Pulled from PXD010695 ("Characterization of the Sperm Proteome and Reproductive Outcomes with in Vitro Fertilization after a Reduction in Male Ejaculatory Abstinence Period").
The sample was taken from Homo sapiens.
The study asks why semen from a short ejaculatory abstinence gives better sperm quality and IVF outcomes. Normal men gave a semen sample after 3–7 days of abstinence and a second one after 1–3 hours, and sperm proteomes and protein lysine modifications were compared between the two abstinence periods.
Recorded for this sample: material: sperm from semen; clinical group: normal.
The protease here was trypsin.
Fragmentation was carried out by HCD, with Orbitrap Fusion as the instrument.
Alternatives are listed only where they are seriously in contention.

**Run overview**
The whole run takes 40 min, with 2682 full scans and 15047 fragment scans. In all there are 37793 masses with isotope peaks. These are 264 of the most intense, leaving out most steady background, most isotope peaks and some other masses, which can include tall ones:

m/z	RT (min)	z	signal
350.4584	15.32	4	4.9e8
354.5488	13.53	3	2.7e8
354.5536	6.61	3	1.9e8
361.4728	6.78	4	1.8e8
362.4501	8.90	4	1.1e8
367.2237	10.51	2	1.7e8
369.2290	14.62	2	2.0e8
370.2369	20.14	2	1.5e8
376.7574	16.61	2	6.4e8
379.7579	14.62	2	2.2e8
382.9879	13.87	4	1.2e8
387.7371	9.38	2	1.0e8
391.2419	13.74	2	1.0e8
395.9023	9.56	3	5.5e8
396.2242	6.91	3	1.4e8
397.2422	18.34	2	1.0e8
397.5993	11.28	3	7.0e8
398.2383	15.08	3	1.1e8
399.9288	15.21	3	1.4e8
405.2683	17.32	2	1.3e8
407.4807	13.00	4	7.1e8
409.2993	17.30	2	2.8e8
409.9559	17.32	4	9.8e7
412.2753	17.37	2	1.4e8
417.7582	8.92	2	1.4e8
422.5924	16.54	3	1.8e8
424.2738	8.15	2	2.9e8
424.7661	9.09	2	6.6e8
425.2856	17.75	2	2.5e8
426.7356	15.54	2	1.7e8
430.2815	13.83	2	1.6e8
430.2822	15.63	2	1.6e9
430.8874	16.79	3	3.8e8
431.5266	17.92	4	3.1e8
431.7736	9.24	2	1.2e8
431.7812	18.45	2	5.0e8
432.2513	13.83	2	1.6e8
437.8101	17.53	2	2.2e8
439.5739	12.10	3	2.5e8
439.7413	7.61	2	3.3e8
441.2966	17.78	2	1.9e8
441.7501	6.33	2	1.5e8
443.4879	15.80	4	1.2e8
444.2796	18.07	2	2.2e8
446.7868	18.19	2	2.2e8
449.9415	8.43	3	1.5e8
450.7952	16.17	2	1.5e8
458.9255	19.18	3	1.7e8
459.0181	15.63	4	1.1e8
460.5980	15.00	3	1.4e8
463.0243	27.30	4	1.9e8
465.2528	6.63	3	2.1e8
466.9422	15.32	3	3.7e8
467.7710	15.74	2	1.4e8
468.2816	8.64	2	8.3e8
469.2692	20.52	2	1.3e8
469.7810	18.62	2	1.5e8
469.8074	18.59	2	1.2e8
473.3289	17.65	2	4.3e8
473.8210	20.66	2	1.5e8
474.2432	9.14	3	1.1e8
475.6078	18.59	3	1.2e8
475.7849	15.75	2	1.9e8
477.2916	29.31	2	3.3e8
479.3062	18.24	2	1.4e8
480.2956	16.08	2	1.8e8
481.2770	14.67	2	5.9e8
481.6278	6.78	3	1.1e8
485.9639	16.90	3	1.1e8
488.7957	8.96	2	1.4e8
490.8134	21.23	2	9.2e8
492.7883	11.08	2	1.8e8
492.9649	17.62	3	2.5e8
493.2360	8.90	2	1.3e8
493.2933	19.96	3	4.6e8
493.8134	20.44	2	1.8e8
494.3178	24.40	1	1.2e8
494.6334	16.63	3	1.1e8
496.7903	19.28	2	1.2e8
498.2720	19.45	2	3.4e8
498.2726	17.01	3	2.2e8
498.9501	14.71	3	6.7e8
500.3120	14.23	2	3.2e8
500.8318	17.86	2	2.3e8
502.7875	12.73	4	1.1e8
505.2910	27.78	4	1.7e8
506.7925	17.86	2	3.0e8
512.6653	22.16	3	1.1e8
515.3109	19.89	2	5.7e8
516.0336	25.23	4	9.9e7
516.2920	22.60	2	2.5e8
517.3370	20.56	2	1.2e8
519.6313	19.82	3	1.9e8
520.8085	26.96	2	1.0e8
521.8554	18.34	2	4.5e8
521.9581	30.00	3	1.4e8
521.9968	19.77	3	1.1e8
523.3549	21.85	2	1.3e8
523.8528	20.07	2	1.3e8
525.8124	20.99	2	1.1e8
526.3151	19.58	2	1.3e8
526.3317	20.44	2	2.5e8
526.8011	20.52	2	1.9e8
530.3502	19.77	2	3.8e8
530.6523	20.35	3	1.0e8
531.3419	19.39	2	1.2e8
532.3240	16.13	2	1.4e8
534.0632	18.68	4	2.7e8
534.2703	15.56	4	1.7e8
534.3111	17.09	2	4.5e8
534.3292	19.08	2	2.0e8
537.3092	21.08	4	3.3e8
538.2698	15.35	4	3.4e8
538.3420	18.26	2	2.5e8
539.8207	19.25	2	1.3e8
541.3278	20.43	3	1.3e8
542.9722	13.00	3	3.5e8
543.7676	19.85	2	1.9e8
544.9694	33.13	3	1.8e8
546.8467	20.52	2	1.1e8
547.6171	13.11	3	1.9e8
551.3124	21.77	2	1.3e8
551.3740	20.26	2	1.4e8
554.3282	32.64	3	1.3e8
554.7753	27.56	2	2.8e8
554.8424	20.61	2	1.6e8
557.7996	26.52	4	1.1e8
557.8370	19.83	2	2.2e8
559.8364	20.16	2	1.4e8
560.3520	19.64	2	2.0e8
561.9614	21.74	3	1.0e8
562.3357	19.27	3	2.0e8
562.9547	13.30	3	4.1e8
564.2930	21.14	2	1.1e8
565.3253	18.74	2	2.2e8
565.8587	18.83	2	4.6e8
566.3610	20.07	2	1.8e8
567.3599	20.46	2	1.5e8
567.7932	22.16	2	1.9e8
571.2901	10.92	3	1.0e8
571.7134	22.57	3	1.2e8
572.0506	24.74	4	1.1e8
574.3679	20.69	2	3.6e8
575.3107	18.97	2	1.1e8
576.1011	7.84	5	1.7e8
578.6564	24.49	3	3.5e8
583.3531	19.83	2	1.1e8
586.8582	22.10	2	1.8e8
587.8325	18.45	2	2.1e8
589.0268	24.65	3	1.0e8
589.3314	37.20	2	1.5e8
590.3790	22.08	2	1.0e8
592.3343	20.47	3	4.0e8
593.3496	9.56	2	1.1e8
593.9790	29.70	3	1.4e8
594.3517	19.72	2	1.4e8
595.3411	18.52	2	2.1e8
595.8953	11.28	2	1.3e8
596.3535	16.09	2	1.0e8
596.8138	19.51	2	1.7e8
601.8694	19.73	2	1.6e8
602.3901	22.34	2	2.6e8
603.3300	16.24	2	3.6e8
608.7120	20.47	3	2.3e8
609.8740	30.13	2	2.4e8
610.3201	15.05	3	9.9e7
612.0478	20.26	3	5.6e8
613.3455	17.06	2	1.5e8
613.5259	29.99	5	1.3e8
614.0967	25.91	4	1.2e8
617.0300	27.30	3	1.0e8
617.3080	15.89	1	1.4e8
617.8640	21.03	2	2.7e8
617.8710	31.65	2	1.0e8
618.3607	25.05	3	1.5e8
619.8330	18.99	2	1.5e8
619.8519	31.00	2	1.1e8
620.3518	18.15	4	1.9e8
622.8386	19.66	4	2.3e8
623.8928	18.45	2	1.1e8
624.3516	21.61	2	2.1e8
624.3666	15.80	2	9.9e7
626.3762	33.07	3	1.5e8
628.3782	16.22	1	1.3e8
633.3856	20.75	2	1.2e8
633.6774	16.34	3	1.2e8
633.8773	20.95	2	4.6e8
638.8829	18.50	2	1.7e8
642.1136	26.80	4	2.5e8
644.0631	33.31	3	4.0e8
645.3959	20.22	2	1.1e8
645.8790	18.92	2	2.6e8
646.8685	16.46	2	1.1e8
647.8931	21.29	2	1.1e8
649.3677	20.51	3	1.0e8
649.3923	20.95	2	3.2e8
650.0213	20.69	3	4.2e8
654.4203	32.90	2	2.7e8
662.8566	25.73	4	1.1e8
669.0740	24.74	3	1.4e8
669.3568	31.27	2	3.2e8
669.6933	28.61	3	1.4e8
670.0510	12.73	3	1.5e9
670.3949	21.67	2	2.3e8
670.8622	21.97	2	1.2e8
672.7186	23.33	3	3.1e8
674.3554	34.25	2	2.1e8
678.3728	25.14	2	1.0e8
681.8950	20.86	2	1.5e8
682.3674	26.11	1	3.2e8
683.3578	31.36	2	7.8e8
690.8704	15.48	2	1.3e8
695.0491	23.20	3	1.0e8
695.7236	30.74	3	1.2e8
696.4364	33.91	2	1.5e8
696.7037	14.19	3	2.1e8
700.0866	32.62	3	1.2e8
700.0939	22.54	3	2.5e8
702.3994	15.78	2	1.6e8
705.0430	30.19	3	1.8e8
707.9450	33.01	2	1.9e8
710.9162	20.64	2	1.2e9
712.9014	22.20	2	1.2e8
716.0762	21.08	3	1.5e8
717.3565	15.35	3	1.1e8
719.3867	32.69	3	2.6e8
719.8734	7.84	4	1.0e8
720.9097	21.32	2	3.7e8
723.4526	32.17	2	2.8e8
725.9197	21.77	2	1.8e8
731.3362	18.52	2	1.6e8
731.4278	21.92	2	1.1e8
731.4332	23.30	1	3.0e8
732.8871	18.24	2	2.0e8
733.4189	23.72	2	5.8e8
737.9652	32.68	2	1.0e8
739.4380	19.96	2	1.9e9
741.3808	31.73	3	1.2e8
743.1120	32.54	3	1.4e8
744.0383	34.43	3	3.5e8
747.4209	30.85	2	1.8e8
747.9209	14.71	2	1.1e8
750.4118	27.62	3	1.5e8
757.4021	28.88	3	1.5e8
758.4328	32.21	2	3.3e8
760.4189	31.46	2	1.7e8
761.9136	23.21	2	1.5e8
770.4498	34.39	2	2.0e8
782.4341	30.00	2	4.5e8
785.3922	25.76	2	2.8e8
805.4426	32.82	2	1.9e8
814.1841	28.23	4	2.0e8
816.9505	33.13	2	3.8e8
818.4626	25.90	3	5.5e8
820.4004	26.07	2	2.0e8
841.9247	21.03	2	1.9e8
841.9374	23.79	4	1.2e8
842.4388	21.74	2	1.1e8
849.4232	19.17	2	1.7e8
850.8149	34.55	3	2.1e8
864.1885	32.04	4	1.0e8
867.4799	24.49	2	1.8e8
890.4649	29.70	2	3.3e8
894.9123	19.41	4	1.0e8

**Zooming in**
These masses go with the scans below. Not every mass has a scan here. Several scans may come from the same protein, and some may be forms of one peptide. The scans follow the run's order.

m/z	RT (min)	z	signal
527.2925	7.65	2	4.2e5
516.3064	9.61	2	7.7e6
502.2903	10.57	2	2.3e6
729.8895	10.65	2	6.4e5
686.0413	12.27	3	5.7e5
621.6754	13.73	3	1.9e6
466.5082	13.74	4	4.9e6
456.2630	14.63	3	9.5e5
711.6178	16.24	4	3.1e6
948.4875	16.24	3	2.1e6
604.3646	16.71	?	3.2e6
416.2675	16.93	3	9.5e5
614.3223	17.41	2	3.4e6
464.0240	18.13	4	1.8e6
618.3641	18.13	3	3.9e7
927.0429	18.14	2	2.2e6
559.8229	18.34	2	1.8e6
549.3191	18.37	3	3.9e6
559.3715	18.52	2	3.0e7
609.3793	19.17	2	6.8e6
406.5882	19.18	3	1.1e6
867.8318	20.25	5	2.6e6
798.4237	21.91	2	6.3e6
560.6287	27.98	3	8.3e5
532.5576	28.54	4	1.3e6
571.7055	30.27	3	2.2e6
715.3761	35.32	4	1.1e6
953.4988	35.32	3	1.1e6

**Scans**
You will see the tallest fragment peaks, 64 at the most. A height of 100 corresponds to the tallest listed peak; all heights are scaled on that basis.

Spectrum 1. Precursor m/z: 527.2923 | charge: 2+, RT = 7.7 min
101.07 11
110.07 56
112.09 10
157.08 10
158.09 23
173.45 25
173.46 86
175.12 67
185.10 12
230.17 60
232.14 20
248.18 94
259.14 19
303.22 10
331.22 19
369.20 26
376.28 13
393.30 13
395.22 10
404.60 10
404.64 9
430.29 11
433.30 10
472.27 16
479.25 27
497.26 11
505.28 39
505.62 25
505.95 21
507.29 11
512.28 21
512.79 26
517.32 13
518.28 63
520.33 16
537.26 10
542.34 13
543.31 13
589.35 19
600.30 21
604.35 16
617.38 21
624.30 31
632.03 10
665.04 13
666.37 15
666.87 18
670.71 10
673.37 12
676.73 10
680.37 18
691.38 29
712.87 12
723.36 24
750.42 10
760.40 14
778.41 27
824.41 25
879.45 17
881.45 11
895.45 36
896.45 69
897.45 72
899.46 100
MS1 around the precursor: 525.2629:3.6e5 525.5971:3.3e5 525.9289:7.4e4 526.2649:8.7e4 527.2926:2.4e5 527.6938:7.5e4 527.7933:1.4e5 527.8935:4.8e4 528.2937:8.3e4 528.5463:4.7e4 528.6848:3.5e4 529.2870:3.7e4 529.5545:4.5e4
Explained peaks: y1 175.12, y5 537.26, y6 624.30, y7 723.36, b1 331.22, b2 430.29, b3 517.32, b4 604.35, b5 691.38, b6 778.41, y1-NH3 158.09, y2-NH3 259.14, b5-H2O 673.37, b6-H2O 760.40, a1 303.22, a6 750.42, prec-H2O^2 518.28, imm(R-NH3) 112.09, intact tag 230.17
Rank 1: [+229.1629]-TVSSSSTR (0.99)

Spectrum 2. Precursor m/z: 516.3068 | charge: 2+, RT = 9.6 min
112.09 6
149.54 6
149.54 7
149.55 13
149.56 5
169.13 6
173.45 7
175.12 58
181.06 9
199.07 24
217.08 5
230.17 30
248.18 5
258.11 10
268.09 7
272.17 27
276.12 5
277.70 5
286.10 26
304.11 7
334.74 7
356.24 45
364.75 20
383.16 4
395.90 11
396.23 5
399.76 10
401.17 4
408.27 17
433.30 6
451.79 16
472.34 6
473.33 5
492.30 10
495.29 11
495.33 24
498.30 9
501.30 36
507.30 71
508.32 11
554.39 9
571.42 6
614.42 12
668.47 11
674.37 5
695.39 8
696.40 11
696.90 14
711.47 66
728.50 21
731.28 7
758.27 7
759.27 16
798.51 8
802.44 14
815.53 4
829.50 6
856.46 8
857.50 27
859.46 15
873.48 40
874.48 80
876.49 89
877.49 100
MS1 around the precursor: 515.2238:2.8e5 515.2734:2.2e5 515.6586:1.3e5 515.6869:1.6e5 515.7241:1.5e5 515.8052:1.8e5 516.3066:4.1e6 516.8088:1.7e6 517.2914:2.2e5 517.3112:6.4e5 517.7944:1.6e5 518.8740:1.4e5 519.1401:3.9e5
Explained peaks: y1 175.12, y4 728.50, y4^2 364.75, y5 815.53, y5^2 408.27, y6^2 451.79, b2 217.08, b3 304.11, b4 401.17, b6 857.50, y3-NH3 614.42, y4-NH3 711.47, y4-NH3^2 356.24, y5-NH3 798.51, y5-NH3^2 399.76, b2-H2O 199.07, b3-H2O 286.10, b4-H2O 383.16, a3 276.12, a6 829.50, prec-H2O^2 507.30, internal PVK[+229.1629] 554.39, imm(R-NH3) 112.09, intact tag 230.17
Rank 1: [+42.0106]-SSSPVK[+229.1629]R (0.99)

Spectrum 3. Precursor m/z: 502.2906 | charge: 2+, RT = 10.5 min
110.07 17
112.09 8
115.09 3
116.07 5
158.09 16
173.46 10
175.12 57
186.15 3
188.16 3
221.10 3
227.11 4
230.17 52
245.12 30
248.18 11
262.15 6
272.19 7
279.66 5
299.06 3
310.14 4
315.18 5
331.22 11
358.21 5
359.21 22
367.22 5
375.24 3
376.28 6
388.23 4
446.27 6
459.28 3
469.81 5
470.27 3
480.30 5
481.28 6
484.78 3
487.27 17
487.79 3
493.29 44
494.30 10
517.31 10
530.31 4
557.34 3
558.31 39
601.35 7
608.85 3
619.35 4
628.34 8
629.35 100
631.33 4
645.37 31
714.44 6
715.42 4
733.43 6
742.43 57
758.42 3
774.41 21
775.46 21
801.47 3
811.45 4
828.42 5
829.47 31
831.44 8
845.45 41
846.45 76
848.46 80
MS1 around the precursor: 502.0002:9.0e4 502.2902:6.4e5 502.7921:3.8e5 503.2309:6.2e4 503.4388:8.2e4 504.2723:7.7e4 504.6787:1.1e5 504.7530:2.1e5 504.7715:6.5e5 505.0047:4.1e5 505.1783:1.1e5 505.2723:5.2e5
Explained peaks: y1 175.12, y2 262.15, y3 375.24, y4 446.27, y5 517.31, y6 645.37, b1 359.21, b2 487.27, b3 558.31, b4 629.35, b5 742.43, b6 829.47, y1-NH3 158.09, y2-NH3 245.12, y3-NH3 358.21, y6-NH3 628.34, b6-H2O 811.45, a1 331.22, a2 459.28, a3 530.31, a4 601.35, a5 714.44, a6 801.47, prec-H2O^2 493.29, imm(R-NH3) 112.09, intact tag 230.17
Rank 1: [+229.1629]-EQAAISR (0.99)

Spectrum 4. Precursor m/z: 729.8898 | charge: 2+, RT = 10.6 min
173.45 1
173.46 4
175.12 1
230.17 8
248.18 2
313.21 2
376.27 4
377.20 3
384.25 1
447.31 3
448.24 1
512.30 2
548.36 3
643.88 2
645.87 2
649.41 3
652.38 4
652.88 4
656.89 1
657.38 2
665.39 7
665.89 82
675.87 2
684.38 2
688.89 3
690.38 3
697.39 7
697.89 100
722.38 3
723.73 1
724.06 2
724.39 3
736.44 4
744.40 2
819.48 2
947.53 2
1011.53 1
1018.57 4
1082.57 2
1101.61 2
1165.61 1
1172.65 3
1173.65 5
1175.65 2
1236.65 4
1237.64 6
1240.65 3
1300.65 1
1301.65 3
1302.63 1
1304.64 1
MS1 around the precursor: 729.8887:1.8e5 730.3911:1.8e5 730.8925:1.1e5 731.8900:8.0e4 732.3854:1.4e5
Explained peaks: y1 376.27, y2 447.31, y3 548.36, y4 649.41, y5 736.44, y8 1011.53, y9 1082.57, b1 377.20, b2 448.24, y6-CH4SO 819.48, y8-CH4SO 947.53, y9-CH4SO 1018.57, b2-CH4SO 384.25, b4-CH4SO 512.30, prec-CH4SO^2 697.89, intact tag 230.17
Rank 1: [+229.1629]-M[+15.9949]AGAM[+15.9949]STTAK[+229.1629] (0.90)

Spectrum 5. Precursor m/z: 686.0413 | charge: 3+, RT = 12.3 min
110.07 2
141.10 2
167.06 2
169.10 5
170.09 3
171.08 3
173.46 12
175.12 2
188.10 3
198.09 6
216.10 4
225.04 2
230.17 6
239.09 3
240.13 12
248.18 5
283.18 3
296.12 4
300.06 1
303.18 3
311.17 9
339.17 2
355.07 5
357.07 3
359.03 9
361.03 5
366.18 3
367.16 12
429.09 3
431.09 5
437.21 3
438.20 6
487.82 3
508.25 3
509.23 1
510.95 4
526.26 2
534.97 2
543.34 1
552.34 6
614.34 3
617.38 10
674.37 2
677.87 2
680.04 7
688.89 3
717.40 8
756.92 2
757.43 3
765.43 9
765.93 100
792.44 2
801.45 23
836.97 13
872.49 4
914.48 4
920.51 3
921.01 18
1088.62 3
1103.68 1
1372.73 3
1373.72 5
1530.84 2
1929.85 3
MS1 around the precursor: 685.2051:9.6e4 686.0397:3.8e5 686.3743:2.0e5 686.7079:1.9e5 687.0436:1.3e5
Explained peaks: nothing assigned
Rank 1: unknown

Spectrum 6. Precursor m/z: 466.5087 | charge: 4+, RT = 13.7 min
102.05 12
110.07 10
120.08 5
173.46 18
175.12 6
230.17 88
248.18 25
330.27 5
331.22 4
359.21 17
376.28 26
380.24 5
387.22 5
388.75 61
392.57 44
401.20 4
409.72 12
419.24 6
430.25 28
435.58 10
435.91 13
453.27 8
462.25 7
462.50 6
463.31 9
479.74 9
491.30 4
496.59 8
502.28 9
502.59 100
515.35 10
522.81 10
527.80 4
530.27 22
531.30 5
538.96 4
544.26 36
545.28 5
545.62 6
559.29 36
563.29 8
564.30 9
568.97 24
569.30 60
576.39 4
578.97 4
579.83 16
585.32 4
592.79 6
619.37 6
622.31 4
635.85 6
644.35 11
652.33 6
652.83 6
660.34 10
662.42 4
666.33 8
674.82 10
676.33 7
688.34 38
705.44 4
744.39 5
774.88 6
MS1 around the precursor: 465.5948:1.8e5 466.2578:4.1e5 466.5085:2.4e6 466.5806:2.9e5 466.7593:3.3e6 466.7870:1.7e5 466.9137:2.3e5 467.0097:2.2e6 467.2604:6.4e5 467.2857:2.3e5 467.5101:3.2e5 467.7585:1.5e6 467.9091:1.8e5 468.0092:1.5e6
Explained peaks: y1 376.28, y4^2 388.75, y5^2 453.27, y7^3 392.57, y8^3 435.58, y10^3 502.28, b1 359.21, b2 430.25, b3 559.29, b4 688.34, b6^2 479.74, b7^2 544.26, b8^2 592.79, b9^2 666.33, b10^3 496.59, y2-NH3 515.35, y3-NH3 662.42, y4-NH3^2 380.24, y6-NH3^2 522.81, y7-NH3^2 579.83, y8-NH3^2 644.35, y10-NH3^2 744.39, a1 331.22, a3 531.30, a4 660.34, prec-NH3^4 462.25, internal REPF 530.27, imm(E) 102.05, imm(F) 120.08, intact tag 230.17, y8^3 isotope 435.91, prec-NH3^4 isotope 462.50
Rank 1: [+229.1629]-EAEENREPFRK[+229.1629] (0.99)

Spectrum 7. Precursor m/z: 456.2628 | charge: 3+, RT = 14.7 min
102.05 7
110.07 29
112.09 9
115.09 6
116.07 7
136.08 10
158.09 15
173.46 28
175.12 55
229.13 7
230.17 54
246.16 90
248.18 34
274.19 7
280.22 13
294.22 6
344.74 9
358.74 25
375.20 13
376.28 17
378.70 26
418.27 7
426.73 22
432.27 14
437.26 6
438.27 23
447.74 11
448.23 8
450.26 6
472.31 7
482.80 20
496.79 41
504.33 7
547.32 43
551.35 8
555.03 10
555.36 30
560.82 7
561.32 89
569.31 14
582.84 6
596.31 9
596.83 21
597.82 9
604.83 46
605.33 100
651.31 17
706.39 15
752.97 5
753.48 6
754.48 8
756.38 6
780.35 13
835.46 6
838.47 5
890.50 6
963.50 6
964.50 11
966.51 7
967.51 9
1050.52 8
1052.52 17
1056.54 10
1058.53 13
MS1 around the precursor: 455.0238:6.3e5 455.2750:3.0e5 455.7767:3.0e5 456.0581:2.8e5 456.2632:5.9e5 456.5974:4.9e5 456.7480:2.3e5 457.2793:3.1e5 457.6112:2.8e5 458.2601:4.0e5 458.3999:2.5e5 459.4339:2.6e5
Explained peaks: y1 175.12, y2 246.16, y3 375.20, y5 651.31, y6 780.35, b1^2 294.22, b2^2 358.74, b3^2 432.27, b4^2 496.79, b5^2 561.32, b6^2 596.83, y1-NH3 158.09, y2-NH3 229.13, prec-H2O^3 450.26, imm(E) 102.05, imm(R-NH3) 112.09, intact tag 230.17
Rank 1: [+229.1629]-K[+229.1629]EFEEAR (0.99)

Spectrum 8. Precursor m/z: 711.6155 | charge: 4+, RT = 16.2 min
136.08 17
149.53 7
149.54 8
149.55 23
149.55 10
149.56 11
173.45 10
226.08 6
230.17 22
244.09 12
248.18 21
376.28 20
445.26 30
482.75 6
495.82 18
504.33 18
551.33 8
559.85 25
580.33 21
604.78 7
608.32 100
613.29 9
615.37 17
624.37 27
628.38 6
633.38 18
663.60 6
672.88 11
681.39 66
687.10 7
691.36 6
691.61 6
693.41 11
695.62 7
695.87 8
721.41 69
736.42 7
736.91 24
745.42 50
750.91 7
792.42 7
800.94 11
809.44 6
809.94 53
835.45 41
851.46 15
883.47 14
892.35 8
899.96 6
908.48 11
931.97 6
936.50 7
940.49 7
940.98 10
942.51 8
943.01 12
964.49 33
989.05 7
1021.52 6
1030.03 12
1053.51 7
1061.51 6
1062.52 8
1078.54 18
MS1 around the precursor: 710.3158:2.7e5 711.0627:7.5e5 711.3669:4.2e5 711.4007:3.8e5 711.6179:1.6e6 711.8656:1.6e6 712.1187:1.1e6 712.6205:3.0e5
Explained peaks: y1 376.28, y2 504.33, y3 633.38, y4^2 495.82, y5^2 559.85, y6^2 624.37, y7^2 681.39, y8^2 745.42, y9^2 809.94, y10^2 883.47, y11^2 940.49, b2 445.26, b3 608.32, b4 721.41, b5 835.45, b6 964.49, b7 1078.54, y3-H2O 615.37, y5-NH3^2 551.33, y7-NH3^2 672.88, y8-H2O^2 736.42, y8-NH3^2 736.91, y9-H2O^2 800.94, y10-CH4SO^2 851.46, y11-CH4SO^2 908.48, y11-NH3^2 931.97, y13-NH3^2 1053.51, b7-NH3 1061.51, a3 580.33, a4 693.41, a6 936.50, prec-CH4SO^4 695.62, internal NE-H2O 226.08, internal NE 244.09, imm(Y) 136.08, intact tag 230.17, prec-CH4SO^4 isotope 695.87, y11^2 isotope 940.98
Rank 1: [+229.1629]-TNYINENM[+15.9949]EQNEQK[+229.1629]EQK[+229.1629] (0.99)

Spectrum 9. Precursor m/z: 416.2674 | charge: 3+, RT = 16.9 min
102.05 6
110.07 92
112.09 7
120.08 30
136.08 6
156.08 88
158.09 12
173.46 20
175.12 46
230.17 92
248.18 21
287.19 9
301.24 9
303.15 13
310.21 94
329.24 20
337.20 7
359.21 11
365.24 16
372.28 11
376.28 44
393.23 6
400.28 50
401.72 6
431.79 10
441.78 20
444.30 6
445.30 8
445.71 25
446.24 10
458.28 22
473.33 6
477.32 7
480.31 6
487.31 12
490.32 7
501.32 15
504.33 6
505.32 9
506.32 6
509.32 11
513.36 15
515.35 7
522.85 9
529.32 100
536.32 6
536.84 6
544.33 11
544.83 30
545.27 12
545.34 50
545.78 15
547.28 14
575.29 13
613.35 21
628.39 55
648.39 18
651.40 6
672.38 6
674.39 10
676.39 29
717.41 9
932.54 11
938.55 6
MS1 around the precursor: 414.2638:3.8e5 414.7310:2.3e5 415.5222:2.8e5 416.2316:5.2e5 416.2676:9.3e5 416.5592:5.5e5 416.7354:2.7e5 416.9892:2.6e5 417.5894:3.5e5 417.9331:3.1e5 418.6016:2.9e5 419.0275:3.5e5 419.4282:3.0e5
Explained peaks: y1 175.12, y3^2 310.21, b1 287.19, b2 400.28, b3 513.36, b4 628.39, b6^2 536.84, y1-NH3 158.09, y2-NH3 515.35, y4-NH3 717.41, y4-NH3^2 359.21, a2 372.28, imm(R-NH3) 112.09, intact tag 230.17
Rank 1: [+229.1629]-GLLDSK[+229.1629]R (0.55)

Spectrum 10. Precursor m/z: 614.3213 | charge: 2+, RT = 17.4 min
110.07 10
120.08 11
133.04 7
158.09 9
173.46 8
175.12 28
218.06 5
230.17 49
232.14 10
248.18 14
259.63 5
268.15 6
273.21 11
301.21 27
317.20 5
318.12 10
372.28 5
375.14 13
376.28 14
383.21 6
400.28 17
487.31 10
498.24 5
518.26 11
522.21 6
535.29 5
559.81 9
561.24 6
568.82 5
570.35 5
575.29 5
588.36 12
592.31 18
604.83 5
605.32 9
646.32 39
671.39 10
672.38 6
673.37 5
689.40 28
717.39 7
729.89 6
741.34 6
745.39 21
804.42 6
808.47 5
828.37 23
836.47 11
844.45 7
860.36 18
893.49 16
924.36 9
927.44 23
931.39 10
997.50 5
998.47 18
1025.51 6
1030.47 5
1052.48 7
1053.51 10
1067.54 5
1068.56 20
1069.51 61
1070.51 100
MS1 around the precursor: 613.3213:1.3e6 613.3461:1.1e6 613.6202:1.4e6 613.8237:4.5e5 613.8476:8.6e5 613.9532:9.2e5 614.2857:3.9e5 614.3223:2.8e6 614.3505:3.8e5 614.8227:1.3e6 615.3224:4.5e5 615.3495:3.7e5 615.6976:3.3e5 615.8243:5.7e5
Explained peaks: y1 175.12, y6 741.34, y7 828.37, y8 927.44, b1 301.21, b2 400.28, b3 487.31, b4 588.36, b5 689.40, b6 836.47, b7 893.49, y1-NH3 158.09, y2-NH3 318.12, y3-NH3 375.14, y4-NH3 522.21, b4-H2O 570.35, b5-H2O 671.39, a1 273.21, a2 372.28, a6 808.47, prec-H2O^2 605.32, imm(F) 120.08, imm(C(cam)) 133.04, intact tag 230.17
Rank 1: [+229.1629]-AVSTTFGC[+57.0215]R (0.99)

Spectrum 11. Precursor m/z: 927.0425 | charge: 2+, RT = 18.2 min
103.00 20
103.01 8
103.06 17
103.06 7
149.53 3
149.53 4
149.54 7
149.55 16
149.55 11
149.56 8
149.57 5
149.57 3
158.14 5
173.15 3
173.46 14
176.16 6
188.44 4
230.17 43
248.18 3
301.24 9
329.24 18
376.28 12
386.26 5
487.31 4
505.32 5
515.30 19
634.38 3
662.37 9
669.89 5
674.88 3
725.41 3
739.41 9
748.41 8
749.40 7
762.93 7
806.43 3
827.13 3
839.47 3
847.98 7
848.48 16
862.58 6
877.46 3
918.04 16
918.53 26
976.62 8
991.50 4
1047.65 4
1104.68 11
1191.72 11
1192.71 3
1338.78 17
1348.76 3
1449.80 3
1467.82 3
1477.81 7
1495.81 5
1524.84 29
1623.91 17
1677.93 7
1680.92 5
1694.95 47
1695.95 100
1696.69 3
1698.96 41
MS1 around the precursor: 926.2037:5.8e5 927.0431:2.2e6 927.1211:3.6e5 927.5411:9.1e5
Explained peaks: y1 376.28, y2 505.32, y3 862.58, y4 976.62, y5 1047.65, y6 1104.68, y7 1191.72, y8 1338.78, y8^2 669.89, y9 1467.82, y10 1524.84, y10^2 762.93, b1 329.24, b2 386.26, b3 515.30, b4 662.37, b5 749.40, b6 806.43, b7 877.46, b8 991.50, b9 1348.76, b9^2 674.88, b10 1477.81, b10^2 739.41, y9-H2O 1449.80, y9-H2O^2 725.41, a1 301.24, a3 487.31, a4 634.38, prec-H2O^2 918.04, prec-NH3^2 918.53, intact tag 230.17
Rank 1: [+229.1629]-VGEFSGANK[+229.1629]EK[+229.1629] (0.99)

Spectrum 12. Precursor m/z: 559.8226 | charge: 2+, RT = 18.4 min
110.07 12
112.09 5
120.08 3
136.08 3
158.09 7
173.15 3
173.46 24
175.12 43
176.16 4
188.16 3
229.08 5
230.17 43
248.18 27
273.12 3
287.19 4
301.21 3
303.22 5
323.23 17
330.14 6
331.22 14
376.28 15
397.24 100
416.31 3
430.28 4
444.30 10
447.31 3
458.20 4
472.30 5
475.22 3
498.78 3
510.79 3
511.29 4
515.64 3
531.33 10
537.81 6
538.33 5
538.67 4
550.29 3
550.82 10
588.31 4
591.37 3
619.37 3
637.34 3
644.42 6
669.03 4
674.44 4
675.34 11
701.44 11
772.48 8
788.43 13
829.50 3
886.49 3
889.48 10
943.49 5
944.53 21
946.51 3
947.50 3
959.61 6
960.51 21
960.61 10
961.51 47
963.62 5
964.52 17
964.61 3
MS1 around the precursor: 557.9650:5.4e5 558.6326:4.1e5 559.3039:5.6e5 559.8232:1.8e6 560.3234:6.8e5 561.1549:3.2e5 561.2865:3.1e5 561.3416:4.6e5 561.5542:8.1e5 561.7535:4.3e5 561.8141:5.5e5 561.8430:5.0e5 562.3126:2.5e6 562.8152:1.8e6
Explained peaks: y1 175.12, y5 475.22, y6 588.31, y7 675.34, y8 788.43, b1 331.22, b2 444.30, b3 531.33, b4 644.42, b5 701.44, b6 772.48, b7 829.50, b8 944.53, y1-NH3 158.09, y2-NH3 273.12, y3-NH3 330.14, y5-NH3 458.20, a1 303.22, a2 416.31, prec-H2O^2 550.82, imm(R-NH3) 112.09, intact tag 230.17
Rank 1: [+229.1629]-TISLGAGDR (0.99)

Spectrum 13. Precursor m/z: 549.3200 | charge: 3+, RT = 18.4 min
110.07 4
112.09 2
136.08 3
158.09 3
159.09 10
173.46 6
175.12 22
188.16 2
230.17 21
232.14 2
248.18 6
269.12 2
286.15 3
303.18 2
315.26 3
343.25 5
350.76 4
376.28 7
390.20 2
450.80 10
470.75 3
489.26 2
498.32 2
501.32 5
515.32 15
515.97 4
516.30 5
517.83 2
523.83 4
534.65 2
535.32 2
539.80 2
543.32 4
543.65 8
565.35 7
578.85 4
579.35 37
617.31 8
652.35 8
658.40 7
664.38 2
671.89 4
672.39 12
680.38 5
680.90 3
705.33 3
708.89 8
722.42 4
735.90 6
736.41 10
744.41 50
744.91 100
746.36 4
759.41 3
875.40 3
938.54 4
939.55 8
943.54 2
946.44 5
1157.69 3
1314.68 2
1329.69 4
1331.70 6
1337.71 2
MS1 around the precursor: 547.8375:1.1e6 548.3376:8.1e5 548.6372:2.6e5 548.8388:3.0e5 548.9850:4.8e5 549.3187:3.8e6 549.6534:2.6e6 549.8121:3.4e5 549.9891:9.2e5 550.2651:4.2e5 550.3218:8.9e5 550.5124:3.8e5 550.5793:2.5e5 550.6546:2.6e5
Explained peaks: y1 175.12, y2 303.18, y3 489.26, y4 617.31, y5 746.36, y6 875.40, y7 946.44, y8^2 652.35, b1 343.25, b2^2 350.76, b4^2 450.80, b5^2 515.32, b6 1157.69, b6^2 579.35, b7^2 672.39, b8^2 736.41, y1-NH3 158.09, y2-NH3 286.15, a1 315.26, prec-H2O^3 543.32, prec-NH3^3 543.65, imm(R-NH3) 112.09, imm(W) 159.09, intact tag 230.17
Rank 1: [+229.1629]-LK[+229.1629]AEEQWQR (0.99)

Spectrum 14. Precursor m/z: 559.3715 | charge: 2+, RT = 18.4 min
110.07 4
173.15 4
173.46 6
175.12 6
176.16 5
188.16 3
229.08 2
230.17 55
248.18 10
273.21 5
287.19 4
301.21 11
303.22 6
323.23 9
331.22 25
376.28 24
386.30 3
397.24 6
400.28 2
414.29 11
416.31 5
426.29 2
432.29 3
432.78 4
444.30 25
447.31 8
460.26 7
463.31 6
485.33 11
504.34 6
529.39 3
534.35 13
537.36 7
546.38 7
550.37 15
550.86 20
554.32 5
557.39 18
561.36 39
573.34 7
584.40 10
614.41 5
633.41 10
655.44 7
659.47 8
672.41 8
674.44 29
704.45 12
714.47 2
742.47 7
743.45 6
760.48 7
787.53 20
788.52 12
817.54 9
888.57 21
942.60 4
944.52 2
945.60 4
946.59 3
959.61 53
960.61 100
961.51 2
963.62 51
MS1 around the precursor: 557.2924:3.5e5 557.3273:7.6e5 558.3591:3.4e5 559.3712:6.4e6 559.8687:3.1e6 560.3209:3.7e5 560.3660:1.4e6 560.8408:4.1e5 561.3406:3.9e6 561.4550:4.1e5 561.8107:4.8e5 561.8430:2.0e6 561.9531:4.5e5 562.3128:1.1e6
Explained peaks: y1 376.28, y2 463.31, y3 534.35, y4 633.41, y5 704.45, y6 817.54, b1 301.21, b2 414.29, b3 485.33, b4 584.40, b5 655.44, b6 742.47, a1 273.21, a2 386.30, a6 714.47, prec-H2O^2 550.37, prec-NH3^2 550.86, intact tag 230.17
Rank 1: [+229.1629]-ALAVASK[+229.1629] (0.99)

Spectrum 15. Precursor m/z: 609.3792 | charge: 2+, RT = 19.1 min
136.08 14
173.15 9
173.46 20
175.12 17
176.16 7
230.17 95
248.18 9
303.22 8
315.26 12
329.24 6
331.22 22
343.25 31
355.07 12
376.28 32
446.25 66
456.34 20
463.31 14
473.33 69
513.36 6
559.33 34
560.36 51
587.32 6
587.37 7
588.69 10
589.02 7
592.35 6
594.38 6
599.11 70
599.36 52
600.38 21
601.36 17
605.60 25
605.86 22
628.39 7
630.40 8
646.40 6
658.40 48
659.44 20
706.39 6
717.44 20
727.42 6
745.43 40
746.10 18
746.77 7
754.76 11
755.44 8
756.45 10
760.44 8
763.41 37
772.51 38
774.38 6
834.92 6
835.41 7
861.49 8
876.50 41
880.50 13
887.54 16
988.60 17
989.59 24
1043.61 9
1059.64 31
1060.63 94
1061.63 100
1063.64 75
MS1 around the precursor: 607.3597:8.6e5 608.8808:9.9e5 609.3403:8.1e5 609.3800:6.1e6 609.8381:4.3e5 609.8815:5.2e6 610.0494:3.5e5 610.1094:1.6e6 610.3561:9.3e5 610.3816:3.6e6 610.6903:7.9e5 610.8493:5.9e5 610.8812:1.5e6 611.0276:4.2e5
Explained peaks: y1 376.28, y2 473.33, y3 560.36, y5 772.51, y6 887.54, b1 331.22, b2 446.25, b3 559.33, b4 658.40, b5 745.43, b5-H2O 727.42, a1 303.22, a4 630.40, a5 717.44, prec-H2O^2 600.38, intact tag 230.17
Rank 1: [+229.1629]-TDLVSPK[+229.1629] (0.99)

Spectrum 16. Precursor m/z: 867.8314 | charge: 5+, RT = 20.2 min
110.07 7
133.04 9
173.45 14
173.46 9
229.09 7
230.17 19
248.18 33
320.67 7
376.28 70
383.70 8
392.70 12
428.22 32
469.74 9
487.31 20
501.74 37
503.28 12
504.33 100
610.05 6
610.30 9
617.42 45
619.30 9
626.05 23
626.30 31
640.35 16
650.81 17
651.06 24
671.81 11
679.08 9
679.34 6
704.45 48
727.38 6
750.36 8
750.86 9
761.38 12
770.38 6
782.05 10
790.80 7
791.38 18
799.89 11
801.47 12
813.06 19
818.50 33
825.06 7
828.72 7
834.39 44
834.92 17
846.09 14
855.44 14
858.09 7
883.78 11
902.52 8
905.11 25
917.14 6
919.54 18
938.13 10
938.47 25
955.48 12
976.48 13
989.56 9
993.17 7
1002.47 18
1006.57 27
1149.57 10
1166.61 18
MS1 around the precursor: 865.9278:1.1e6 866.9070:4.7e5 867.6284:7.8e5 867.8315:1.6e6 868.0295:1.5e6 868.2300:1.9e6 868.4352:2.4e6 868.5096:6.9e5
Explained peaks: nothing assigned
Rank 1: not identified

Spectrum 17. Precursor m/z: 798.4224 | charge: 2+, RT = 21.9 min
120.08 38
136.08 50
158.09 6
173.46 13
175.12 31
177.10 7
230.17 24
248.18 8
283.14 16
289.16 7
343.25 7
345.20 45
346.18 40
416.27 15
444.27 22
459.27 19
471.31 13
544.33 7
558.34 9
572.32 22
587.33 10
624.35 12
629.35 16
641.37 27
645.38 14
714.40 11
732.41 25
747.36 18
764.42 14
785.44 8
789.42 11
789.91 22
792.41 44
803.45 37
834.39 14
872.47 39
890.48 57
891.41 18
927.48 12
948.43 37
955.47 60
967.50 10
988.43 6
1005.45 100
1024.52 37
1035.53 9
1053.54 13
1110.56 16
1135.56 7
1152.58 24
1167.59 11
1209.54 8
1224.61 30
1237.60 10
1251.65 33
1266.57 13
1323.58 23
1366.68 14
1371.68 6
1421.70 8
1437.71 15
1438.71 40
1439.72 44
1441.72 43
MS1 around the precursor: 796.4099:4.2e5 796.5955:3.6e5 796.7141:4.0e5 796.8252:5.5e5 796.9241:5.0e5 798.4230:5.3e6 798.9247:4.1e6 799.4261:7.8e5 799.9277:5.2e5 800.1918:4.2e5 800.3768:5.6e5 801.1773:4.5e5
Explained peaks: y1 175.12, y6 641.37, y8 967.50, y9 1024.52, y10 1152.58, y11 1251.65, b1 345.20, b2 444.27, b3 572.32, b4 629.35, b5 792.41, b6 955.47, b9 1237.60, y1-NH3 158.09, y6-NH3 624.35, y10-NH3 1135.56, a2 416.27, a5 764.42, a6 927.48, prec-H2O^2 789.42, prec-NH3^2 789.91, internal PGQ 283.14, imm(Y) 136.08, intact tag 230.17
Rank 1: [+229.1629]-DVQGYYPGQLAR (0.99)

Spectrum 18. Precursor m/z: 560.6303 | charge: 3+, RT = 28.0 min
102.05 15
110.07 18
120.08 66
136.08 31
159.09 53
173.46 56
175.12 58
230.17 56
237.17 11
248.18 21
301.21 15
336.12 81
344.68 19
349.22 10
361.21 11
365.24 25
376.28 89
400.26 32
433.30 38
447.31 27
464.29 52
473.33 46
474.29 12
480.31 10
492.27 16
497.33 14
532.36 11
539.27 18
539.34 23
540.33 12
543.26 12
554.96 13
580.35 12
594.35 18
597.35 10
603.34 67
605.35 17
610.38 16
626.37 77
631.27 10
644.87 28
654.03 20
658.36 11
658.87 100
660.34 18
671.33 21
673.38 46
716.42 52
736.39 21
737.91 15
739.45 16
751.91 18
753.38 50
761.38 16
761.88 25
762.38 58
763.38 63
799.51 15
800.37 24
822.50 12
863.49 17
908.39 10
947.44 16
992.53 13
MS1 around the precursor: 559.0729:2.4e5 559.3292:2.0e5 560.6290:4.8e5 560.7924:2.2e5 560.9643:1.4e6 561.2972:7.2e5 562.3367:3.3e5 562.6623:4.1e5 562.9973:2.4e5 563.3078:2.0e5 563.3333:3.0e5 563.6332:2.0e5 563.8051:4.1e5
Explained peaks: y1 175.12, y5^2 344.68, y8^2 539.27, y10^2 660.34, b1 361.21, b2 474.29, b3 603.34, b4 716.42, b5 863.49, b6 992.53, b10^2 753.38, y4-NH3 543.26, y5-NH3 671.33, y6-NH3 800.37, y7-NH3 947.44, prec-NH3^3 554.96, imm(E) 102.05, imm(F) 120.08, intact tag 230.17
Rank 1: [+229.1629]-MLELFEQNRDR (0.99)

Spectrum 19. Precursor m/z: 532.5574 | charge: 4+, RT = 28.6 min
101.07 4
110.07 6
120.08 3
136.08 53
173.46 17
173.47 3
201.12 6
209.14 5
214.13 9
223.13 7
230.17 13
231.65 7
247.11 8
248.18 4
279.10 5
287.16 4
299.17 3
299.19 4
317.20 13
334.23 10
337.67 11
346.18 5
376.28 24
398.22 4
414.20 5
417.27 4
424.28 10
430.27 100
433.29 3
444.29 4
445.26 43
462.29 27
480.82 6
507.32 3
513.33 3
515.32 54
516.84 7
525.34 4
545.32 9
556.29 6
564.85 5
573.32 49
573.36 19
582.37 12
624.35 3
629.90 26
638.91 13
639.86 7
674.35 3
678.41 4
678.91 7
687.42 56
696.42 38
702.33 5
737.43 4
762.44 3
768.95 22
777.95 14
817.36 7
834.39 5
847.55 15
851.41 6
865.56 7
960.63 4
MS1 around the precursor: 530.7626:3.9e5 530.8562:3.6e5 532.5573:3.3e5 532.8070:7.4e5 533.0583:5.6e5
Explained peaks: nothing assigned
Rank 1: unassigned

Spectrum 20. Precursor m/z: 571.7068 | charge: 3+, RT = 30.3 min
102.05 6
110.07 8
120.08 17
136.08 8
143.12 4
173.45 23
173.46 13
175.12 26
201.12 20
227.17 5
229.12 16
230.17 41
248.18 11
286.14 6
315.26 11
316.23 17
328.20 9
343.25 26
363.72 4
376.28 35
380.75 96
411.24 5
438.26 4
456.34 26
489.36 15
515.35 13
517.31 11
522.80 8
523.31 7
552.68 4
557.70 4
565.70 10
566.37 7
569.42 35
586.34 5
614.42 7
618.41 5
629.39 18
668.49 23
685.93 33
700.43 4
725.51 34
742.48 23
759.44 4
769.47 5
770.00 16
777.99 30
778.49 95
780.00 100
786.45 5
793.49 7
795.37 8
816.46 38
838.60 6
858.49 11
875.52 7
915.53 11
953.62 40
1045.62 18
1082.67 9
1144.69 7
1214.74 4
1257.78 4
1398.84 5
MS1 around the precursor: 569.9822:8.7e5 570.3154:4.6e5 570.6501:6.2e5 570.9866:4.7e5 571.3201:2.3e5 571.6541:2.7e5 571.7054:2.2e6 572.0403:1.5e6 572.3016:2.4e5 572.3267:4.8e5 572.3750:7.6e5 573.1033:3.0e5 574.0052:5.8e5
Explained peaks: y1 175.12, y3^2 316.23, y4^2 380.75, y5 875.52, y5^2 438.26, y7 1045.62, y7^2 523.31, y8 1144.69, y9 1257.78, y9^2 629.39, y10^2 685.93, b1 343.25, b2 456.34, b3 569.42, b4 668.49, b5 725.51, b6 838.60, b7 953.62, b8 1082.67, b10^2 770.00, y2-NH3 515.35, y3-NH3 614.42, y4-H2O 742.48, y5-NH3 858.49, a1 315.26, prec-H2O^3 565.70, internal ID-CO 201.12, internal LL 227.17, internal ID 229.12, internal GID 286.14, imm(E) 102.05, intact tag 230.17
Rank 1: [+229.1629]-LLLVGIDEVK[+229.1629]R (0.99)

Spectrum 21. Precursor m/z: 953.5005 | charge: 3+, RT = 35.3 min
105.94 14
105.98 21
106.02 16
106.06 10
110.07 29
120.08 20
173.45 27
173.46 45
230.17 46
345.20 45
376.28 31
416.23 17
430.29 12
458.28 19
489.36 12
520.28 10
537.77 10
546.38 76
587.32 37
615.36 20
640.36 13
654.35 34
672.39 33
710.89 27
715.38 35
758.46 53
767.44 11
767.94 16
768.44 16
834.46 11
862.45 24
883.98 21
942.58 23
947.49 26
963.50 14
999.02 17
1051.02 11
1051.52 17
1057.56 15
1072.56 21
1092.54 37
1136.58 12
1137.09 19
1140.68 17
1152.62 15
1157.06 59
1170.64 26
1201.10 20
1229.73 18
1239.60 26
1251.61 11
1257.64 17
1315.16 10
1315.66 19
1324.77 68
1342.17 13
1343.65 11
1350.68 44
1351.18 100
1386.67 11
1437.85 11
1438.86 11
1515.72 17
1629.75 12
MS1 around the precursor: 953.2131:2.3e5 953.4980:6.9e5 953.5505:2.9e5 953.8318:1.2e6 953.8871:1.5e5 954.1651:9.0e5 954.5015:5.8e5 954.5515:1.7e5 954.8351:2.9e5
Explained peaks: y1 376.28, y2 489.36, y3 546.38, y5 758.46, y9 1229.73, y9^2 615.36, y10^2 672.39, y13^2 883.98, y15^2 999.02, y16^2 1072.56, y17^2 1136.58, y18^2 1201.10, y19^2 1257.64, b1 345.20, b2 458.28, b3 587.32, b4 715.38, b5 862.45, b6 963.50, b7 1092.54, b8 1239.60, b9 1386.67, b10 1515.72, b11 1629.75, b15^2 1051.02, b17^2 1157.06, a2 430.29, a5 834.46, prec-H2O^3 947.49, imm(F) 120.08, intact tag 230.17, b15^2 isotope 1051.52, y17^2 isotope 1137.09
Rank 1: [+229.1629]-DIEQFTEFFENPAFRPDGLK[+229.1629] (0.99)

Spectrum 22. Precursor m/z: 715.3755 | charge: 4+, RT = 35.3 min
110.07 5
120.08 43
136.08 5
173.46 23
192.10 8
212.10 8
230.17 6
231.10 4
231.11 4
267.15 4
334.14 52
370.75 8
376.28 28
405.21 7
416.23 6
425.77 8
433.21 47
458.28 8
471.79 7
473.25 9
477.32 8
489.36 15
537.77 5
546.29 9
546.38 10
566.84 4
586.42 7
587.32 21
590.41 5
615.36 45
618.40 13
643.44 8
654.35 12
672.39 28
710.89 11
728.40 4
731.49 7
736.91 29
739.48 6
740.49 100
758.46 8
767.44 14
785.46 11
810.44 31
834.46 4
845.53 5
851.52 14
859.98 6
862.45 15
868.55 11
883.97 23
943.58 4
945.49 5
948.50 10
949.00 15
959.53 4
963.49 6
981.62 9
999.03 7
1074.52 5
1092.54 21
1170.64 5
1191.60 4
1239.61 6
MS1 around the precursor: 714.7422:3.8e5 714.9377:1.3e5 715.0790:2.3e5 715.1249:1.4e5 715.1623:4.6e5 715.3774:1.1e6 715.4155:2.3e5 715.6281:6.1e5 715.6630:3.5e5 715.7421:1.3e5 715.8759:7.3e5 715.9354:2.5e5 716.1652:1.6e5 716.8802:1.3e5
Same neutral mass as scan 21, at another charge and at about the same time. The peaks in common include that scan's y1, y2, y3, y5, y9^2, y10^2, y13^2 and y15^2.
Explained peaks: y1 376.28, y2 489.36, y3 546.38, y5 758.46, y8^2 566.84, y9^2 615.36, y10^2 672.39, y11^2 736.91, y12^2 810.44, y13^2 883.97, y14^2 948.50, y15^2 999.03, b2 458.28, b3 587.32, b5 862.45, b6 963.49, b7 1092.54, b8 1239.61, y11-NH3^2 728.40, b6-H2O 945.49, b7-H2O 1074.52, a5 834.46, internal NP 212.10, internal TE 231.10, imm(F) 120.08, intact tag 230.17
Rank 1: [+229.1629]-DIEQFTEFFENPAFRPDGLK[+229.1629] (0.99)

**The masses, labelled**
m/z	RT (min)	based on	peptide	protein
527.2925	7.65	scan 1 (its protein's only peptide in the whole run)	[+229.1629]-TVSSSSTR	CCDC178 (rests on one peptide)
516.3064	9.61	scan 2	[+42.0106]-SSSPVK[+229.1629]R	TALDO1
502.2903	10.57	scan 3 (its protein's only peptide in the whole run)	[+229.1629]-EQAAISR	ARMH1 (rests on one peptide)
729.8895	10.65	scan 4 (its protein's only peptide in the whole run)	[+229.1629]-M[+15.9949]AGAM[+15.9949]STTAK[+229.1629]	CHMP2B (rests on one peptide)
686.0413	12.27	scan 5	unassigned	-
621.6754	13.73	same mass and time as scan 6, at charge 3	[+229.1629]-EAEENREPFRK[+229.1629]	ATP8B1
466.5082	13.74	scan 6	[+229.1629]-EAEENREPFRK[+229.1629]	ATP8B1
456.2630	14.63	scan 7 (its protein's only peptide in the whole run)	[+229.1629]-K[+229.1629]EFEEAR	MAN1B1 (rests on one peptide)
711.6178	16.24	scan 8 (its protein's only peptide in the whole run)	[+229.1629]-TNYINENM[+15.9949]EQNEQK[+229.1629]EQK[+229.1629]	LRRC37B (rests on one peptide)
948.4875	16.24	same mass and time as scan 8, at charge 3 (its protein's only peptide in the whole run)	[+229.1629]-TNYINENM[+15.9949]EQNEQK[+229.1629]EQK[+229.1629]	LRRC37B (rests on one peptide)
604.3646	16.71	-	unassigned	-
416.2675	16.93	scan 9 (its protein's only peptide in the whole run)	[+229.1629]-GLLDSK[+229.1629]R (uncertain)	ARHGAP35, if the peptide is right (rests on one peptide)
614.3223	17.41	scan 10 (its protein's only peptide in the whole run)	[+229.1629]-AVSTTFGC[+57.0215]R	DIP2A (rests on one peptide)
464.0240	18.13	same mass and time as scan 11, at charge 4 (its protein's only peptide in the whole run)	[+229.1629]-VGEFSGANK[+229.1629]EK[+229.1629]	TXN (rests on one peptide)
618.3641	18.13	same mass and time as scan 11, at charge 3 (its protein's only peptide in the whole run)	[+229.1629]-VGEFSGANK[+229.1629]EK[+229.1629]	TXN (rests on one peptide)
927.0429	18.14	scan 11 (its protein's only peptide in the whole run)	[+229.1629]-VGEFSGANK[+229.1629]EK[+229.1629]	TXN (rests on one peptide)
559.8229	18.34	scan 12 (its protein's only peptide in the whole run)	[+229.1629]-TISLGAGDR	SBF1 (rests on one peptide)
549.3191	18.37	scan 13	[+229.1629]-LK[+229.1629]AEEQWQR	ATP8B1
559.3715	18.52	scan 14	[+229.1629]-ALAVASK[+229.1629]	MYH10 (or a close relative)
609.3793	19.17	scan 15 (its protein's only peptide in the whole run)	[+229.1629]-TDLVSPK[+229.1629]	SMPD4 (rests on one peptide)
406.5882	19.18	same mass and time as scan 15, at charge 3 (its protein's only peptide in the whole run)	[+229.1629]-TDLVSPK[+229.1629]	SMPD4 (rests on one peptide)
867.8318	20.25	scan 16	unassigned	-
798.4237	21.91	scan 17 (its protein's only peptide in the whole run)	[+229.1629]-DVQGYYPGQLAR	SPMIP3 (rests on one peptide)
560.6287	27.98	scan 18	[+229.1629]-MLELFEQNRDR	TK2
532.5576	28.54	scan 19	unassigned	-
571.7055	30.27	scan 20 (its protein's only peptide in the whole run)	[+229.1629]-LLLVGIDEVK[+229.1629]R	AP4B1 (rests on one peptide)
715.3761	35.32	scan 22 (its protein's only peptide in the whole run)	[+229.1629]-DIEQFTEFFENPAFRPDGLK[+229.1629]	ELP3 (rests on one peptide)
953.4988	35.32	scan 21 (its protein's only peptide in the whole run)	[+229.1629]-DIEQFTEFFENPAFRPDGLK[+229.1629]	ELP3 (rests on one peptide)

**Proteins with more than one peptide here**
- Scans 6 and 13: 2 peptides of Phospholipid-transporting ATPase IC (ATP8B1, O43520). These scans cover residues 50-60 and 1185-1193 of its 1251 residues.